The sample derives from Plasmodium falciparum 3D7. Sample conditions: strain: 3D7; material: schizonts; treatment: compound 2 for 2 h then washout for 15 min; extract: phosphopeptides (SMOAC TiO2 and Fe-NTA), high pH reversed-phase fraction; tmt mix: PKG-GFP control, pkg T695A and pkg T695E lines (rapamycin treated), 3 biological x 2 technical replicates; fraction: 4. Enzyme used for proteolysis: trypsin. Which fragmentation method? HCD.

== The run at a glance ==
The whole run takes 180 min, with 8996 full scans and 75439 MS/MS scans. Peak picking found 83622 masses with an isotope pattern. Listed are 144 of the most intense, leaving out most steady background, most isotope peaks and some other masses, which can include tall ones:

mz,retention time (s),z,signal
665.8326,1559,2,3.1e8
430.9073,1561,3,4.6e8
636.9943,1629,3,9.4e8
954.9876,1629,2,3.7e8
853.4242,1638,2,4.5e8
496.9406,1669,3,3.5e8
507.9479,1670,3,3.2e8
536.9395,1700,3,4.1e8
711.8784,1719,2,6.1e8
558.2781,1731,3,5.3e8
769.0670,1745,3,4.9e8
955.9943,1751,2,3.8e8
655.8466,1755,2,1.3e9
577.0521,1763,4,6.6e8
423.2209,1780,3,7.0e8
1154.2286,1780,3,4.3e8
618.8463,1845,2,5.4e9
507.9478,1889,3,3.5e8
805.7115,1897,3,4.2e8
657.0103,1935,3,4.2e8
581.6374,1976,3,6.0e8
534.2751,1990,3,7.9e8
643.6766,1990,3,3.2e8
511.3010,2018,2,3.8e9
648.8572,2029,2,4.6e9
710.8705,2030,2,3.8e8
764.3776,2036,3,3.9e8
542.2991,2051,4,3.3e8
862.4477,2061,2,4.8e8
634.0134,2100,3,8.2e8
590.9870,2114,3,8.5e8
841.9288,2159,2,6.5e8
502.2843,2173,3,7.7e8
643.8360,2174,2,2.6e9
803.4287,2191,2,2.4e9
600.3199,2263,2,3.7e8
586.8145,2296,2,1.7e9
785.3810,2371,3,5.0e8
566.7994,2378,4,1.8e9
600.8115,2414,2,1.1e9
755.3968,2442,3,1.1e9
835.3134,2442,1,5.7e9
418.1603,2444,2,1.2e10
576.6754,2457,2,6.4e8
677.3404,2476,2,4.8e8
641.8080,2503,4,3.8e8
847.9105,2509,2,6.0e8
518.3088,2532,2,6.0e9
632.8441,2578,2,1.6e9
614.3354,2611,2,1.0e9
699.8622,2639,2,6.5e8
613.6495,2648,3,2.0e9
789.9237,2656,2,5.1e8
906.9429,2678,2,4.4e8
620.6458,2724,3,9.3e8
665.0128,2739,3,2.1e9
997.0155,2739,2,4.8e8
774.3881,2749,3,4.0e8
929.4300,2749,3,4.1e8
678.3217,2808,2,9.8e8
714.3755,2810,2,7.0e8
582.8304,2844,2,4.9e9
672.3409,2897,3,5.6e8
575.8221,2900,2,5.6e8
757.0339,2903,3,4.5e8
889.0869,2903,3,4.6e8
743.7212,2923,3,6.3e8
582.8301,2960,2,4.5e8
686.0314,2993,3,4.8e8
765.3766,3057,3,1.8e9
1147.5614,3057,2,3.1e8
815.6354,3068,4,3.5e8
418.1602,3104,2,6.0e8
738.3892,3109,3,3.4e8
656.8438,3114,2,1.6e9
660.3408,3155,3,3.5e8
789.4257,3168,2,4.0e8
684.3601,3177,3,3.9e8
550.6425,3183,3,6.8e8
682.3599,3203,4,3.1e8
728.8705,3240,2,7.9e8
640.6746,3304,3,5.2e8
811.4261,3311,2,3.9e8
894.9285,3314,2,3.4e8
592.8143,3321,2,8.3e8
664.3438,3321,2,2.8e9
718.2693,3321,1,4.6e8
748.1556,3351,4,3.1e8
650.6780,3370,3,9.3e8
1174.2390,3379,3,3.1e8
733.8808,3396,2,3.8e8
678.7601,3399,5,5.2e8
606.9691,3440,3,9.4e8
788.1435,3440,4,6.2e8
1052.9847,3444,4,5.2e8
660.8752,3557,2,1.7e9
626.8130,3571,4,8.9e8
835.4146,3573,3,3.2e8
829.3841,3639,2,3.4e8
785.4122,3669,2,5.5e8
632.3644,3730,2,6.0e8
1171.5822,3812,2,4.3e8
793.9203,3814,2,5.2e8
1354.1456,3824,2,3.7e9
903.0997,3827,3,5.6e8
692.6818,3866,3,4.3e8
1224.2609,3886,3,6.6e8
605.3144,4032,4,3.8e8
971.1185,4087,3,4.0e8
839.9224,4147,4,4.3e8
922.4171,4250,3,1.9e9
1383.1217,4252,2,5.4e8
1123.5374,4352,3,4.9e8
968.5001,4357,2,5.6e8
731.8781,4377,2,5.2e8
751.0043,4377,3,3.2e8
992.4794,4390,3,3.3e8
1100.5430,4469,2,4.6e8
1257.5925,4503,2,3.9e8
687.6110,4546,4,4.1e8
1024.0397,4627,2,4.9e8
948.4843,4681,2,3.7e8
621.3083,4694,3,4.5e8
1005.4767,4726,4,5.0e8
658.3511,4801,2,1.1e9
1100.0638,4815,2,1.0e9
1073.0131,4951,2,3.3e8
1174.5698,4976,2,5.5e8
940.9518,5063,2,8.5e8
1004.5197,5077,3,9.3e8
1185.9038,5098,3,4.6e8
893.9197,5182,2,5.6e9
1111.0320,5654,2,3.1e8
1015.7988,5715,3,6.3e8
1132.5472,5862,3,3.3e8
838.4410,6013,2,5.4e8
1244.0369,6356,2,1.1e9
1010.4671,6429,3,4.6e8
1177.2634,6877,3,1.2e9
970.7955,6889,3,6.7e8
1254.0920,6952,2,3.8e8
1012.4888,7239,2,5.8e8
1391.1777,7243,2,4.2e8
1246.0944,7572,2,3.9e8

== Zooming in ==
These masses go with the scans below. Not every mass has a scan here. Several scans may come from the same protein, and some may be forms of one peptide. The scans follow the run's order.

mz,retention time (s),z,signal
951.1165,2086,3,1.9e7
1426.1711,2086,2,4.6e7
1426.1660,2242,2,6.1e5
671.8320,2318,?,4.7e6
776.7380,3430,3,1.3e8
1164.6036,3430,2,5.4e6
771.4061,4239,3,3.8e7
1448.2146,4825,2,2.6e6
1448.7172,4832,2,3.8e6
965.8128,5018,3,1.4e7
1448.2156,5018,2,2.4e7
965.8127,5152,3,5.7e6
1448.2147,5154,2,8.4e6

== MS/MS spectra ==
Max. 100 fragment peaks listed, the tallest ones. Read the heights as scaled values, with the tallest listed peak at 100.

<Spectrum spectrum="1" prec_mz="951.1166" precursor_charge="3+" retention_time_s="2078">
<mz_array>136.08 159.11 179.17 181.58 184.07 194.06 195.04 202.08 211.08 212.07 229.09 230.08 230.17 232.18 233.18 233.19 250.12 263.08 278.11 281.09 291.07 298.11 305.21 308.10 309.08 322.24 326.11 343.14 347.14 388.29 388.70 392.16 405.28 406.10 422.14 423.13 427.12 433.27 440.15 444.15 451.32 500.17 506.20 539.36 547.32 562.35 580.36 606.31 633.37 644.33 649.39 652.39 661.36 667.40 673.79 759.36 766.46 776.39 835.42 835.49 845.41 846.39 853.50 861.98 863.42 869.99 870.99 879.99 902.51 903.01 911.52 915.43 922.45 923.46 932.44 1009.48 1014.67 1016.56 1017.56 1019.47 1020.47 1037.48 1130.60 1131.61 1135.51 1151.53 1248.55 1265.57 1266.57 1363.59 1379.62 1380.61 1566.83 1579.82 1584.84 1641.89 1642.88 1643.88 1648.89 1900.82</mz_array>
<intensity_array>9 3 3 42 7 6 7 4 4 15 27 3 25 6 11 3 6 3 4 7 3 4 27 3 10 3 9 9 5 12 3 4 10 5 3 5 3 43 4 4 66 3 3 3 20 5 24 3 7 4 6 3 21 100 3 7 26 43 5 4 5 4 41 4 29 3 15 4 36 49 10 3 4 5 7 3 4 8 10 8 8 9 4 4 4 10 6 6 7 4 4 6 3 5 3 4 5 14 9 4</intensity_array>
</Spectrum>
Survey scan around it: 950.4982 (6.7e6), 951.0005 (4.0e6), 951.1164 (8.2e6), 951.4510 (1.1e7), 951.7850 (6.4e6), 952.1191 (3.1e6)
Suggested sequence: [TMTpro]-QNNDSSSNNNNNNNYSVSEK[TMTpro] (high)
Protein: RNA helicase (PF3D7_1459000, Q8IKP1)
Peak assignments:
451.32 y1
580.36 y2
667.40 y3
766.46 y4
853.50 y5
1016.56 y6
1130.60 y7
433.27 b1
547.32 b2
661.36 b3
776.39 b4
863.42 b5
1037.48 b7
1151.53 b8
1265.57 b9
1379.62 b10
562.35 y2-H2O
649.39 y3-H2O
835.49 y5-H2O
644.33 b3-NH3
759.36 b4-NH3
845.41 b5-H2O
846.39 b5-NH3
932.44 b6-H2O
1019.47 b7-H2O
1248.55 b9-NH3
405.28 a1
633.37 a3
835.42 a5
1009.48 a7
184.07 int. SN-H2O
202.08 int. SN
229.09 int. NN
230.08 int. ND
250.12 int. NY-CO
278.11 int. NY
343.14 int. NNN
392.16 int. NNY
506.20 int. NNNY
136.08 Imm-Y
305.21 cleaved tag
1017.56 y6 M+1
1020.47 b7-H2O M+1
1131.61 y7 M+1
1266.57 b9 M+1
1380.61 b10 M+1

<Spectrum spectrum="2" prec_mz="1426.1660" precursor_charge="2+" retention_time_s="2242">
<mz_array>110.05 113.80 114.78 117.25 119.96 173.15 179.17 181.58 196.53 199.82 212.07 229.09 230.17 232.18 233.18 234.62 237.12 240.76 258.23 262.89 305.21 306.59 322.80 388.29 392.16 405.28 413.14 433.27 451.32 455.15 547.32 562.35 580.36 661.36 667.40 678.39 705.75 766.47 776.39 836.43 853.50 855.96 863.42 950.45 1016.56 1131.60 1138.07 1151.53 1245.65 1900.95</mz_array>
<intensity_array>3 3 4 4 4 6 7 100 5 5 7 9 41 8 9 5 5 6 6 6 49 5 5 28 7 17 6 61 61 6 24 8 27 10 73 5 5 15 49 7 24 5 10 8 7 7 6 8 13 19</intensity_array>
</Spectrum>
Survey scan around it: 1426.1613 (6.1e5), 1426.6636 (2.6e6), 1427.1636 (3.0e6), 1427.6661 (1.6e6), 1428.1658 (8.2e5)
The same neutral mass as scan 1, in a different charge state, but 3 min later. Recurring here: scan 1's b5, b8, y1, y2, y3, y4, y5 and y6.
Suggested sequence: [TMTpro]-QNNDSSSNNNNNNNYSVSEK[TMTpro] (high)
Protein: RNA helicase (PF3D7_1459000, Q8IKP1)
Peak assignments:
451.32 y1
580.36 y2
667.40 y3
766.47 y4
853.50 y5
1016.56 y6
433.27 b1
547.32 b2
661.36 b3
776.39 b4
863.42 b5
950.45 b6
1151.53 b8
562.35 y2-H2O
405.28 a1
229.09 int. NN
392.16 int. NNY
305.21 cleaved tag

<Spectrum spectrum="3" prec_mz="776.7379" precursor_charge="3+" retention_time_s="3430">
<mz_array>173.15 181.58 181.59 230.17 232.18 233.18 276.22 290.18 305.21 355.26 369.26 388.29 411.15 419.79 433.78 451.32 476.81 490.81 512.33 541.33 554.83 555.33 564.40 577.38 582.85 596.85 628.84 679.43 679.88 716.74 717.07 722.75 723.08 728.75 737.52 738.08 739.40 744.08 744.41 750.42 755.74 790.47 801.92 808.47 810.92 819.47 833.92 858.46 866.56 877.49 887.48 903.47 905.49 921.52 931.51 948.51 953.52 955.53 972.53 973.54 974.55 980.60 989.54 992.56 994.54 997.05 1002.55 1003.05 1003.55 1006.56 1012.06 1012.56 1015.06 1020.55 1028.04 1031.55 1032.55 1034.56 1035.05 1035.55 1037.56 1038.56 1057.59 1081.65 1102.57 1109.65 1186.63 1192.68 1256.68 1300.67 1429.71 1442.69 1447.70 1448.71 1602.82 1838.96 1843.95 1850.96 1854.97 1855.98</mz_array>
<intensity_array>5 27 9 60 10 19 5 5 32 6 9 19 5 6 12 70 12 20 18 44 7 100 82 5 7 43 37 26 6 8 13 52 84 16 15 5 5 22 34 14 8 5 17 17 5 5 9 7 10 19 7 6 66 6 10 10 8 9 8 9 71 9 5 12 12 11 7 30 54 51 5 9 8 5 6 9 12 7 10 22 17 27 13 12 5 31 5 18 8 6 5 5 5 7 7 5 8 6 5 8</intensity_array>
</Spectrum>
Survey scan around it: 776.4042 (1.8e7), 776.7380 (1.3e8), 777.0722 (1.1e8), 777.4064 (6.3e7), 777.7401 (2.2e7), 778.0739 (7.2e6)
Suggested sequence: [TMTpro]-K[TMTpro]ENEM[Oxidation]PS[Phospho]EDLK[TMTpro] (high)
Protein: RNA helicase (PF3D7_1459000, Q8IKP1)
Peak assignments:
451.32 y1
564.40 y2
679.43 y3
808.47 y4
737.52 b1
369.26 b1 2+
866.56 b2
433.78 b2 2+
980.60 b3
490.81 b3 2+
1109.65 b4
555.33 b4 2+
1256.68 b5
628.84 b5 2+
790.47 y4-H2O
877.49 y5-H3PO4
974.55 y6-H3PO4
1192.68 b5-CH4SO
833.92 b9-H3PO4 2+
1081.65 a4
744.08 prec-H3PO4 3+
305.21 cleaved tag
744.41 prec-H3PO4 3+ M+1

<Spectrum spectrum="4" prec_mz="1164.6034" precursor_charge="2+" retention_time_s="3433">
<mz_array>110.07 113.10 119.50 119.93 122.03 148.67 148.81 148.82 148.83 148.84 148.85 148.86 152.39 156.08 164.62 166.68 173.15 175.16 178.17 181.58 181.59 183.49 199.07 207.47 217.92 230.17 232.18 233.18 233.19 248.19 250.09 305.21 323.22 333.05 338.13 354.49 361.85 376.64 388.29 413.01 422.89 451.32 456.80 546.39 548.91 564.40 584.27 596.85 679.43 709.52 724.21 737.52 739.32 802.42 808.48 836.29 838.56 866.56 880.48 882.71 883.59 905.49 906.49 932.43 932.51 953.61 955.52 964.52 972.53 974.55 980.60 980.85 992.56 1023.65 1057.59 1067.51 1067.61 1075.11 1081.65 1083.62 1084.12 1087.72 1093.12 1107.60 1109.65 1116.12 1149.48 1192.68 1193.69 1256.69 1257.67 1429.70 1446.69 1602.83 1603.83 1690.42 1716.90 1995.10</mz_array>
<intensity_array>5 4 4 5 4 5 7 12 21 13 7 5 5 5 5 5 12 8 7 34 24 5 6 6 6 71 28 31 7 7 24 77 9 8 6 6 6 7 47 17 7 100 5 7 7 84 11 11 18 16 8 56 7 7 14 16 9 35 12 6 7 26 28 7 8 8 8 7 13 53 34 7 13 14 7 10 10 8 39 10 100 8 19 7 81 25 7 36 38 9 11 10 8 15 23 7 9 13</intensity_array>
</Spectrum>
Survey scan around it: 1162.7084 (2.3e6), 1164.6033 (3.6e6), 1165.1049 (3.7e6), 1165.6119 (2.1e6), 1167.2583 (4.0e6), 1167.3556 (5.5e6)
Same neutral mass as scan 3, in a different charge state and at about the same time. The peaks in common include that scan's b2, b3, b4, b5, y1, y2, y3 and y4.
Suggested sequence: [TMTpro]-K[TMTpro]ENEM[Oxidation]PS[Phospho]EDLK[TMTpro] (high)
Protein: RNA helicase (PF3D7_1459000, Q8IKP1)
Peak assignments:
451.32 y1
564.40 y2
679.43 y3
808.48 y4
737.52 b1
866.56 b2
980.60 b3
1109.65 b4
1256.69 b5
546.39 y2-H2O
974.55 y6-H3PO4
1192.68 b5-CH4SO
709.52 a1
838.56 a2
1081.65 a4
305.21 cleaved tag
1193.69 b5-CH4SO M+1

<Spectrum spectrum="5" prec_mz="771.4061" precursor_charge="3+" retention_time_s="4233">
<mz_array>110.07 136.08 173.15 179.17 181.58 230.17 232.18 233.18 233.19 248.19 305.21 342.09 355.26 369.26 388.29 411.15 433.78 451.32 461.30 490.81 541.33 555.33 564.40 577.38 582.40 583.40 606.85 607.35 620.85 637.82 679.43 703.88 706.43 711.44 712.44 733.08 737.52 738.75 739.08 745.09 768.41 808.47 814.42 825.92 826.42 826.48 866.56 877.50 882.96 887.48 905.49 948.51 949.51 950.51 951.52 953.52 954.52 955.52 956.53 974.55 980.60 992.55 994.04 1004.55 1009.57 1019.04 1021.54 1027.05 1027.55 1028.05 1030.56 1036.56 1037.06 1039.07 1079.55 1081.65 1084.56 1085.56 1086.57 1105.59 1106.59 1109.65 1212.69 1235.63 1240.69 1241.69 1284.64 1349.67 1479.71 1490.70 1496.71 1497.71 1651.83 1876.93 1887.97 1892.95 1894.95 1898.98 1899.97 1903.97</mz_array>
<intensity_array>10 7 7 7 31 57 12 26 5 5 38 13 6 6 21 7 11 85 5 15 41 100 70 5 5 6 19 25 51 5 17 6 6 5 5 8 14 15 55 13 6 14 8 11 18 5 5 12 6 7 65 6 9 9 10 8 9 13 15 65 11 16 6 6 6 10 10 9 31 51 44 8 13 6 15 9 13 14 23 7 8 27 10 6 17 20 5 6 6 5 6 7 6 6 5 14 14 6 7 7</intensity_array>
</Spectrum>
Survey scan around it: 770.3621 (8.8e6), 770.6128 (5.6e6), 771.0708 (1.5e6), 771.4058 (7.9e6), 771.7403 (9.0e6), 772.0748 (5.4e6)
Against scan 3, this peptide measures about 16.00 Da lighter. Shared peaks include that scan's b3, b3 2+, b4, b4 2+, y1, y2, y3 and y4. Shifted by that mass, divided by the ion's charge: scan 3's b5 to 1240.69, b5 2+ to 620.85.
Suggested sequence: [TMTpro]-K[TMTpro]ENEMPS[Phospho]EDLK[TMTpro] (high)
Protein: RNA helicase (PF3D7_1459000, Q8IKP1)
Peak assignments:
451.32 y1
564.40 y2
679.43 y3
808.47 y4
737.52 b1
369.26 b1 2+
866.56 b2
433.78 b2 2+
980.60 b3
490.81 b3 2+
1109.65 b4
555.33 b4 2+
1240.69 b5
620.85 b5 2+
877.50 y5-H3PO4
974.55 y6-H3PO4
1105.59 y7-H3PO4
703.88 b7-H3PO4 2+
768.41 b8-H3PO4 2+
825.92 b9-H3PO4 2+
1081.65 a4
1212.69 a5
738.75 prec-H3PO4 3+
305.21 cleaved tag
826.42 b9-H3PO4 2+ M+1
1106.59 y7-H3PO4 M+1
1241.69 b5 M+1

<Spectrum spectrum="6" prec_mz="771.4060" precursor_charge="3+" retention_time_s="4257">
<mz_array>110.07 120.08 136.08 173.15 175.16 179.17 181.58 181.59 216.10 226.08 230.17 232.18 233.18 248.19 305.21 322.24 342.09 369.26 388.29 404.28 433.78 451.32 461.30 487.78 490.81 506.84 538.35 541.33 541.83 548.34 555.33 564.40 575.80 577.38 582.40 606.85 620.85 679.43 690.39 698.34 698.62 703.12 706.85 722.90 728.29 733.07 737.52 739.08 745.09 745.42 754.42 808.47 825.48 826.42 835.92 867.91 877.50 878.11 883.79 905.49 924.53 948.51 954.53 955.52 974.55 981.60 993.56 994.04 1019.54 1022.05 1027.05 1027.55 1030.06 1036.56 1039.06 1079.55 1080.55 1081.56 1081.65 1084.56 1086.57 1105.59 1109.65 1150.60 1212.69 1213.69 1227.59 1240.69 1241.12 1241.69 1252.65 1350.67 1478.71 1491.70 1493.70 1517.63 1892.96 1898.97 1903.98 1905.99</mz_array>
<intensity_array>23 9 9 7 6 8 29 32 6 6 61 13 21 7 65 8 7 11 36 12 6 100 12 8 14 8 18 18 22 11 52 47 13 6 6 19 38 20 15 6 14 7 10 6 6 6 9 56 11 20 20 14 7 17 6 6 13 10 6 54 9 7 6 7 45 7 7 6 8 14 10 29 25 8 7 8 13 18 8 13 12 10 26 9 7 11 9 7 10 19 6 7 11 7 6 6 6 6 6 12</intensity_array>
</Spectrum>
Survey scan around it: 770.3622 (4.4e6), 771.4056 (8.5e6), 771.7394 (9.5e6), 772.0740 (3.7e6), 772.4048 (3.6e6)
Same precursor as scan 5 and at about the same time. Recurring here: that scan's b4, b4 2+, b5, b5 2+, y1, y2, y3 and y4.
Suggested sequence: [TMTpro]-K[TMTpro]ENEMPS[Phospho]EDLK[TMTpro] (high)
Protein: RNA helicase (PF3D7_1459000, Q8IKP1)
Peak assignments:
451.32 y1
564.40 y2
679.43 y3
808.47 y4
737.52 b1
369.26 b1 2+
433.78 b2 2+
490.81 b3 2+
1109.65 b4
555.33 b4 2+
1240.69 b5
620.85 b5 2+
877.50 y5-H3PO4
974.55 y6-H3PO4
487.78 y6-H3PO4 2+
1105.59 y7-H3PO4
1081.65 a4
1212.69 a5
305.21 cleaved tag

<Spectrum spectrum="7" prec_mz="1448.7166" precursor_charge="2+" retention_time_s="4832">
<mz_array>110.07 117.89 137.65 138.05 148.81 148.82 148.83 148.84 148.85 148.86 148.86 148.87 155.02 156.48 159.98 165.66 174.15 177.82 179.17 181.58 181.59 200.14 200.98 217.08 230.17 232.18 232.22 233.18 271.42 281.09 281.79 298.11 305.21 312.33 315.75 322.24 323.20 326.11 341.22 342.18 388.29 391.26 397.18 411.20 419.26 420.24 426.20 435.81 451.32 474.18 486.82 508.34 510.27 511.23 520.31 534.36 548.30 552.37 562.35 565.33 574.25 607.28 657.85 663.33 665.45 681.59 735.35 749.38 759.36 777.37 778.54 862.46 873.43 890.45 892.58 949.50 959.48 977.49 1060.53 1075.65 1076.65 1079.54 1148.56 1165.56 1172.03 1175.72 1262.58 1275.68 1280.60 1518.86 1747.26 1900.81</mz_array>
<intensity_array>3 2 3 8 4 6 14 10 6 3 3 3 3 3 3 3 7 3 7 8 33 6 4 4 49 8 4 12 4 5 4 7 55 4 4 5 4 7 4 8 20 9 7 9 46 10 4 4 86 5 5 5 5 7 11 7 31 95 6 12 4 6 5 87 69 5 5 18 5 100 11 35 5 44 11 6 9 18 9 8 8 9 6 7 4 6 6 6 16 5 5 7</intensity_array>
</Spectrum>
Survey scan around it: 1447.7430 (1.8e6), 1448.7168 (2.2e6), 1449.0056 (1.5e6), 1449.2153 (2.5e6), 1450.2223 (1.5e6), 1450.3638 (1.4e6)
Suggested sequence: [TMTpro]-NEDNISTSDTQNVS[Phospho]NNIITK[TMTpro] with an M+1 precursor (high)
Protein: RNA helicase (PF3D7_1459000, Q8IKP1)
Peak assignments:
451.32 y1
552.37 y2
665.45 y3
778.54 y4
892.58 y5
419.26 b1
548.30 b2
663.33 b3
777.37 b4
890.45 b5
977.49 b6
1165.56 b8
1280.60 b9
534.36 y2-H2O
1075.65 y7-H3PO4
759.36 b4-H2O
873.43 b5-NH3
959.48 b6-H2O
1060.53 b7-H2O
1262.58 b9-H2O
391.26 a1
520.31 a2
749.38 a4
862.46 a5
949.50 a6
217.08 int. DT
341.22 int. NII
342.18 int. QNV
305.21 cleaved tag
1076.65 y7-H3PO4 M+1

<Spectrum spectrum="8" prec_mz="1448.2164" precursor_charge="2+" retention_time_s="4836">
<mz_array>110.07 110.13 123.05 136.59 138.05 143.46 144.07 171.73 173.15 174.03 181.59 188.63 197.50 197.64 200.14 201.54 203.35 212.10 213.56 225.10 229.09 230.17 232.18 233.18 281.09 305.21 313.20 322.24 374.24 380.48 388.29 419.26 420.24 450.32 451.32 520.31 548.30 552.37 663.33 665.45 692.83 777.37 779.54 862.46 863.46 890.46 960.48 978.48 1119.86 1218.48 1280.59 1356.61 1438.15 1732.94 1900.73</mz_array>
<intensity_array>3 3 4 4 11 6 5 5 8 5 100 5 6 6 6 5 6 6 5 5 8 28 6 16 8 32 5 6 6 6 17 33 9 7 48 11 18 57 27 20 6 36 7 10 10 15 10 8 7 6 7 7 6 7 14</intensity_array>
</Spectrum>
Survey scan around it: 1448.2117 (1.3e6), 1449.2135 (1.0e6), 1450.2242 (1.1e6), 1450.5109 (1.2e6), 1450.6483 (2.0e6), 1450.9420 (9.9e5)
Suggested sequence: [TMTpro]-NEDNISTSDTQNVS[Phospho]NNIITK[TMTpro] (low); [TMTpro]-NEDNISTSDT[Phospho]QNVSNNIITK[TMTpro] (very low); [TMTpro]-NEDNIS[Phospho]TSDTQNVSNNIITK[TMTpro] (very low)
Protein: RNA helicase (PF3D7_1459000, Q8IKP1)
Peak assignments under the best match:
451.32 y1
552.37 y2
665.45 y3
419.26 b1
548.30 b2
663.33 b3
777.37 b4
890.46 b5
1280.59 b9
520.31 a2
862.46 a5
305.21 cleaved tag
863.46 a5 M+1

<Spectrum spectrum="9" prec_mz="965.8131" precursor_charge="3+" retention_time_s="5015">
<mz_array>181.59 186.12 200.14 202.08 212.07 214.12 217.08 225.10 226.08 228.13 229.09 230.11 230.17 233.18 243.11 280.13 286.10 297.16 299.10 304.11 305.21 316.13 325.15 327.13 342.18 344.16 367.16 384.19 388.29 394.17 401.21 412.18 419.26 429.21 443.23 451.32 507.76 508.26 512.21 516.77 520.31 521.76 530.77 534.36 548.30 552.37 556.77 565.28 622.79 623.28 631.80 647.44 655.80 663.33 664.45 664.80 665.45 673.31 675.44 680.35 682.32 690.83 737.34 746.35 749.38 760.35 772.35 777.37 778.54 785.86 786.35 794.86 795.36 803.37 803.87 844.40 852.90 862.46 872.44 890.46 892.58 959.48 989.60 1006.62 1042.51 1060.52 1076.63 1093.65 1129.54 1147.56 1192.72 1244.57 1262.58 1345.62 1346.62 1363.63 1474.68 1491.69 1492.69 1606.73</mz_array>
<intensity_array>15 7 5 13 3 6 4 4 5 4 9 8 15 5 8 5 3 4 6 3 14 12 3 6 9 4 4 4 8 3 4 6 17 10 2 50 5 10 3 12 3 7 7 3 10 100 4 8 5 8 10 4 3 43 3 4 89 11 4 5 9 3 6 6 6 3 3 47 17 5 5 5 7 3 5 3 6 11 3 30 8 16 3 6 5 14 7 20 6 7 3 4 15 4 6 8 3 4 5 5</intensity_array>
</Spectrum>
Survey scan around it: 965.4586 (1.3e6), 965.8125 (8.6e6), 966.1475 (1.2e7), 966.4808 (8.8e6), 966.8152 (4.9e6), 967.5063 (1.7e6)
Suggested sequence: [TMTpro]-NEDNIS[Phospho]TSDTQNVSNNIITK[TMTpro] (fairly high); [TMTpro]-NEDNIST[Phospho]SDTQNVSNNIITK[TMTpro] (very low)
Protein: RNA helicase (PF3D7_1459000, Q8IKP1)
Peak assignments under the best match:
451.32 y1
552.37 y2
665.45 y3
778.54 y4
892.58 y5
1006.62 y6
1093.65 y7
1192.72 y8
419.26 b1
548.30 b2
663.33 b3
777.37 b4
890.46 b5
534.36 y2-H2O
647.44 y3-H2O
989.60 y6-NH3
1076.63 y7-NH3
760.35 b4-NH3
872.44 b5-H2O
959.48 b6-H3PO4
1060.52 b7-H3PO4
1147.56 b8-H3PO4
1262.58 b9-H3PO4
1363.63 b10-H3PO4
1491.69 b11-H3PO4
520.31 a2
749.38 a4
862.46 a5
186.12 int. NV-CO
200.14 int. NI-CO
202.08 int. SN
214.12 int. NV
217.08 int. DT
228.13 int. NI
229.09 int. NN
230.11 int. TQ
243.11 int. QN
286.10 int. TSD-H2O
304.11 int. TSD
316.13 int. SNN
342.18 int. QNV
344.16 int. TQN
429.21 int. QNVS
443.23 int. TQNV
305.21 cleaved tag
1492.69 b11-H3PO4 M+1

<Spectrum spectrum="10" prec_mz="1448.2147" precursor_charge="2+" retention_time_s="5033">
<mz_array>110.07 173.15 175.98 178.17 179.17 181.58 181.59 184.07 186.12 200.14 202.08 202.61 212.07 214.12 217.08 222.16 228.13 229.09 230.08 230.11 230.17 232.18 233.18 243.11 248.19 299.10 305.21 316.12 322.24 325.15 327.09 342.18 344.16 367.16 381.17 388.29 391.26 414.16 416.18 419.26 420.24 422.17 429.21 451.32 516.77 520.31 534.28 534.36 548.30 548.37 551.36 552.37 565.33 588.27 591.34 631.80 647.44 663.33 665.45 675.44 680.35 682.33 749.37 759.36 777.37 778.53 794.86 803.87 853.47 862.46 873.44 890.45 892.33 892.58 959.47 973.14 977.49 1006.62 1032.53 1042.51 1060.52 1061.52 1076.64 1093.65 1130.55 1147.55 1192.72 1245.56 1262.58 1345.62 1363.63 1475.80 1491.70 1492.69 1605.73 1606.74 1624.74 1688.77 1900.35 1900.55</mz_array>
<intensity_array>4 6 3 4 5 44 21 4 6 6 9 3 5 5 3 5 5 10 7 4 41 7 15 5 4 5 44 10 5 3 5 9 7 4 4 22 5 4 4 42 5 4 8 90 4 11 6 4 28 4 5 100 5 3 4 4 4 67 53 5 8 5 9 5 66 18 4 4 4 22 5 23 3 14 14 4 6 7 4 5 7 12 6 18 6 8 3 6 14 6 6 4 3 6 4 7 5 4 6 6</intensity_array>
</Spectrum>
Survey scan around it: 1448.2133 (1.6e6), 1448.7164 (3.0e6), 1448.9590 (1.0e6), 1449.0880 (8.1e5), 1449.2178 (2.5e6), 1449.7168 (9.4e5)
Same neutral mass as scan 9, at another charge and at about the same time. A modification may sit on another residue here, which would move the fragments between the two sites. Recurring here: scan 9's y1, y2, y3, y4, y5, y6, y7 and y8.
Suggested sequence: [TMTpro]-NEDNISTS[Phospho]DTQNVSNNIITK[TMTpro] (low); [TMTpro]-NEDNIST[Phospho]SDTQNVSNNIITK[TMTpro] (very low); [TMTpro]-NEDNIS[Phospho]TSDTQNVSNNIITK[TMTpro] (very low); [TMTpro]-NEDNISTSDT[Phospho]QNVSNNIITK[TMTpro] (very low)
Protein: RNA helicase (PF3D7_1459000, Q8IKP1)
Peak assignments under the best match:
451.32 y1
552.37 y2
665.45 y3
778.53 y4
892.58 y5
1006.62 y6
1093.65 y7
1192.72 y8
419.26 b1
548.30 b2
663.33 b3
777.37 b4
890.45 b5
977.49 b6
534.36 y2-H2O
647.44 y3-H2O
759.36 b4-H2O
959.47 b6-H2O
1060.52 b7-H2O
1147.55 b8-H3PO4
1262.58 b9-H3PO4
1363.63 b10-H3PO4
1491.70 b11-H3PO4
1605.73 b12-H3PO4
391.26 a1
520.31 a2
749.37 a4
862.46 a5
184.07 int. SN-H2O
186.12 int. NV-CO
200.14 int. NI-CO
202.08 int. SN
214.12 int. NV
217.08 int. DT
228.13 int. NI
229.09 int. NN
230.08 int. DN
230.11 int. TQ
243.11 int. QN
316.12 int. SNN
342.18 int. QNV
344.16 int. TQN
429.21 int. QNVS
305.21 cleaved tag
1606.74 b12-H3PO4 M+1

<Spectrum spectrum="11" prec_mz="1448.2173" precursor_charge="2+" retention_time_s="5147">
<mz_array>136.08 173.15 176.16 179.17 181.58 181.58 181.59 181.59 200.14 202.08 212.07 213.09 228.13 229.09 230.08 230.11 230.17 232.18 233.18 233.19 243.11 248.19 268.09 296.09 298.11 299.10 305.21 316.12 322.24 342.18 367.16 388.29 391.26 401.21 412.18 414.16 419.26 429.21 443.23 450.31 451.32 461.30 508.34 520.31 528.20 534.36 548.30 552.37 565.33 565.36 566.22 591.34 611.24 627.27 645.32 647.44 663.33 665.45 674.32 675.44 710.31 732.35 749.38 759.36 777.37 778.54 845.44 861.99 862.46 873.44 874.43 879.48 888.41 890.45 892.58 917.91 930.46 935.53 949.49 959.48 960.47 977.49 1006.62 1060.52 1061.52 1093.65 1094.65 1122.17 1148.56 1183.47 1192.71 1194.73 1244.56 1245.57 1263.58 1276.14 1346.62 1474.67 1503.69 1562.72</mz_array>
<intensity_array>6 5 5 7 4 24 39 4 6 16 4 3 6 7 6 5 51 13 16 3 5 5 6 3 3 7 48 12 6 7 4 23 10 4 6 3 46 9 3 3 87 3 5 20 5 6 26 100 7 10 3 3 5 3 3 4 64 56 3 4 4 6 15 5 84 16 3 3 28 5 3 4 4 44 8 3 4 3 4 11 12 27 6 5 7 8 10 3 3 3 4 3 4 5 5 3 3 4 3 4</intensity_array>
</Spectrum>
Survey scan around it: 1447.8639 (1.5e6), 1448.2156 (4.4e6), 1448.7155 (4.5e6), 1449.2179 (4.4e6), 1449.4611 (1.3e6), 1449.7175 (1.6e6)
Suggested sequence: [TMTpro]-NEDNISTS[Phospho]DTQNVSNNIITK[TMTpro] (low); [TMTpro]-NEDNISTSDT[Phospho]QNVSNNIITK[TMTpro] (very low); [TMTpro]-NEDNIST[Phospho]SDTQNVSNNIITK[TMTpro] (very low)
Protein: RNA helicase (PF3D7_1459000, Q8IKP1)
Peak assignments under the best match:
451.32 y1
552.37 y2
665.45 y3
778.54 y4
892.58 y5
1006.62 y6
1093.65 y7
419.26 b1
548.30 b2
663.33 b3
777.37 b4
890.45 b5
977.49 b6
534.36 y2-H2O
647.44 y3-H2O
645.32 b3-H2O
759.36 b4-H2O
959.48 b6-H2O
1060.52 b7-H2O
391.26 a1
520.31 a2
749.38 a4
862.46 a5
949.49 a6
200.14 int. NI-CO
202.08 int. SN
228.13 int. NI
229.09 int. NN
230.08 int. DN
230.11 int. TQ
243.11 int. QN
298.11 int. SNN-H2O
316.12 int. SNN
342.18 int. QNV
429.21 int. QNVS
443.23 int. TQNV
305.21 cleaved tag
960.47 b6-H2O M+1
1094.65 y7 M+1

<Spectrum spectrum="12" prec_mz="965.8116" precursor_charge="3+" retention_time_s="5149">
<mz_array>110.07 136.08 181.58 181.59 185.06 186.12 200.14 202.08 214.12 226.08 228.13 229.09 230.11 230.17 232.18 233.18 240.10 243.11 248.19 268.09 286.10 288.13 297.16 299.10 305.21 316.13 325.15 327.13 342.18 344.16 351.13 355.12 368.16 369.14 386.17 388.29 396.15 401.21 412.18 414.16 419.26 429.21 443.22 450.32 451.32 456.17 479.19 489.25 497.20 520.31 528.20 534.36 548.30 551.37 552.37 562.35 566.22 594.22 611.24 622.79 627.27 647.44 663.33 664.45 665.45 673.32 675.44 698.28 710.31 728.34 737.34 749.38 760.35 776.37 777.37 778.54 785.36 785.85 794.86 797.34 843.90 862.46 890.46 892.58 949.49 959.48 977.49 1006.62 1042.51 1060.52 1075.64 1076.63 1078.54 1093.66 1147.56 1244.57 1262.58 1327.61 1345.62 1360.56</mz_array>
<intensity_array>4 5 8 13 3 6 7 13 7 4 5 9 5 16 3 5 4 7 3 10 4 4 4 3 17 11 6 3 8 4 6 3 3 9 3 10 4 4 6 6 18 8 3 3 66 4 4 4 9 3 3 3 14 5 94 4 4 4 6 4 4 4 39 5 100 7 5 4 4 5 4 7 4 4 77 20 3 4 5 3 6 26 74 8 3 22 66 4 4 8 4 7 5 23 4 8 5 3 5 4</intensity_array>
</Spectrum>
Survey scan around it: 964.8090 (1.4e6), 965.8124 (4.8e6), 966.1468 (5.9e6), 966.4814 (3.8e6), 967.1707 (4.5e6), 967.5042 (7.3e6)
Same precursor as scan 9, but 2 min later. A modification may sit on another residue here, which would move the fragments between the two sites. Shared peaks include scan 9's b5, y1, y2, y3, y4, y5, y6 and y7.
Suggested sequence: [TMTpro]-NEDNISTS[Phospho]DTQNVSNNIITK[TMTpro] (fairly high); [TMTpro]-NEDNISTSDT[Phospho]QNVSNNIITK[TMTpro] (very low)
Protein: RNA helicase (PF3D7_1459000, Q8IKP1)
Peak assignments under the best match:
451.32 y1
552.37 y2
665.45 y3
778.54 y4
892.58 y5
1006.62 y6
1093.66 y7
419.26 b1
548.30 b2
663.33 b3
777.37 b4
890.46 b5
977.49 b6
1078.54 b7
1360.56 b9
534.36 y2-H2O
647.44 y3-H2O
1075.64 y7-H2O
1076.63 y7-NH3
760.35 b4-NH3
959.48 b6-H2O
1060.52 b7-H2O
1147.56 b8-H3PO4
1262.58 b9-H3PO4
520.31 a2
749.38 a4
862.46 a5
949.49 a6
186.12 int. NV-CO
200.14 int. NI-CO
202.08 int. SN
214.12 int. NV
228.13 int. NI
229.09 int. NN
230.11 int. TQ
243.11 int. QN
316.13 int. SNN
342.18 int. QNV
344.16 int. TQN
429.21 int. QNVS
443.22 int. TQNV
305.21 cleaved tag

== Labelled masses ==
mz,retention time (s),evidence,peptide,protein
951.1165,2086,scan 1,[TMTpro]-QNNDSSSNNNNNNNYSVSEK[TMTpro],RNA helicase (Q8IKP1)
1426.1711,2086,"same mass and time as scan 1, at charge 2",[TMTpro]-QNNDSSSNNNNNNNYSVSEK[TMTpro],RNA helicase (Q8IKP1)
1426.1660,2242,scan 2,[TMTpro]-QNNDSSSNNNNNNNYSVSEK[TMTpro],RNA helicase (Q8IKP1)
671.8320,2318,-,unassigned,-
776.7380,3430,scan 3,[TMTpro]-K[TMTpro]ENEM[Oxidation]PS[Phospho]EDLK[TMTpro],RNA helicase (Q8IKP1)
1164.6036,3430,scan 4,[TMTpro]-K[TMTpro]ENEM[Oxidation]PS[Phospho]EDLK[TMTpro],RNA helicase (Q8IKP1)
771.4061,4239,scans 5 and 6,[TMTpro]-K[TMTpro]ENEMPS[Phospho]EDLK[TMTpro],RNA helicase (Q8IKP1)
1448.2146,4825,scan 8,[TMTpro]-NEDNISTSDTQNVS[Phospho]NNIITK[TMTpro] (site uncertain),RNA helicase (Q8IKP1)
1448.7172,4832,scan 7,[TMTpro]-NEDNISTSDTQNVS[Phospho]NNIITK[TMTpro] with an M+1 precursor,RNA helicase (Q8IKP1)
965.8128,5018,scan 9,[TMTpro]-NEDNIS[Phospho]TSDTQNVSNNIITK[TMTpro] (site uncertain),RNA helicase (Q8IKP1)
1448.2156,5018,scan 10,[TMTpro]-NEDNISTS[Phospho]DTQNVSNNIITK[TMTpro] (site uncertain),RNA helicase (Q8IKP1)
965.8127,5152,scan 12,[TMTpro]-NEDNISTS[Phospho]DTQNVSNNIITK[TMTpro] (site uncertain),RNA helicase (Q8IKP1)
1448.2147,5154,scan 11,[TMTpro]-NEDNISTS[Phospho]DTQNVSNNIITK[TMTpro] (site uncertain),RNA helicase (Q8IKP1)

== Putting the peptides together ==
- Scans 1, 2, 3, 4, 5, 6, 7, 8, 9, 10, 11 and 12: 3 peptides of RNA helicase (PF3D7_1459000, Q8IKP1). These scans cover residues 162-172, 184-203 and 210-229 of its 741 residues.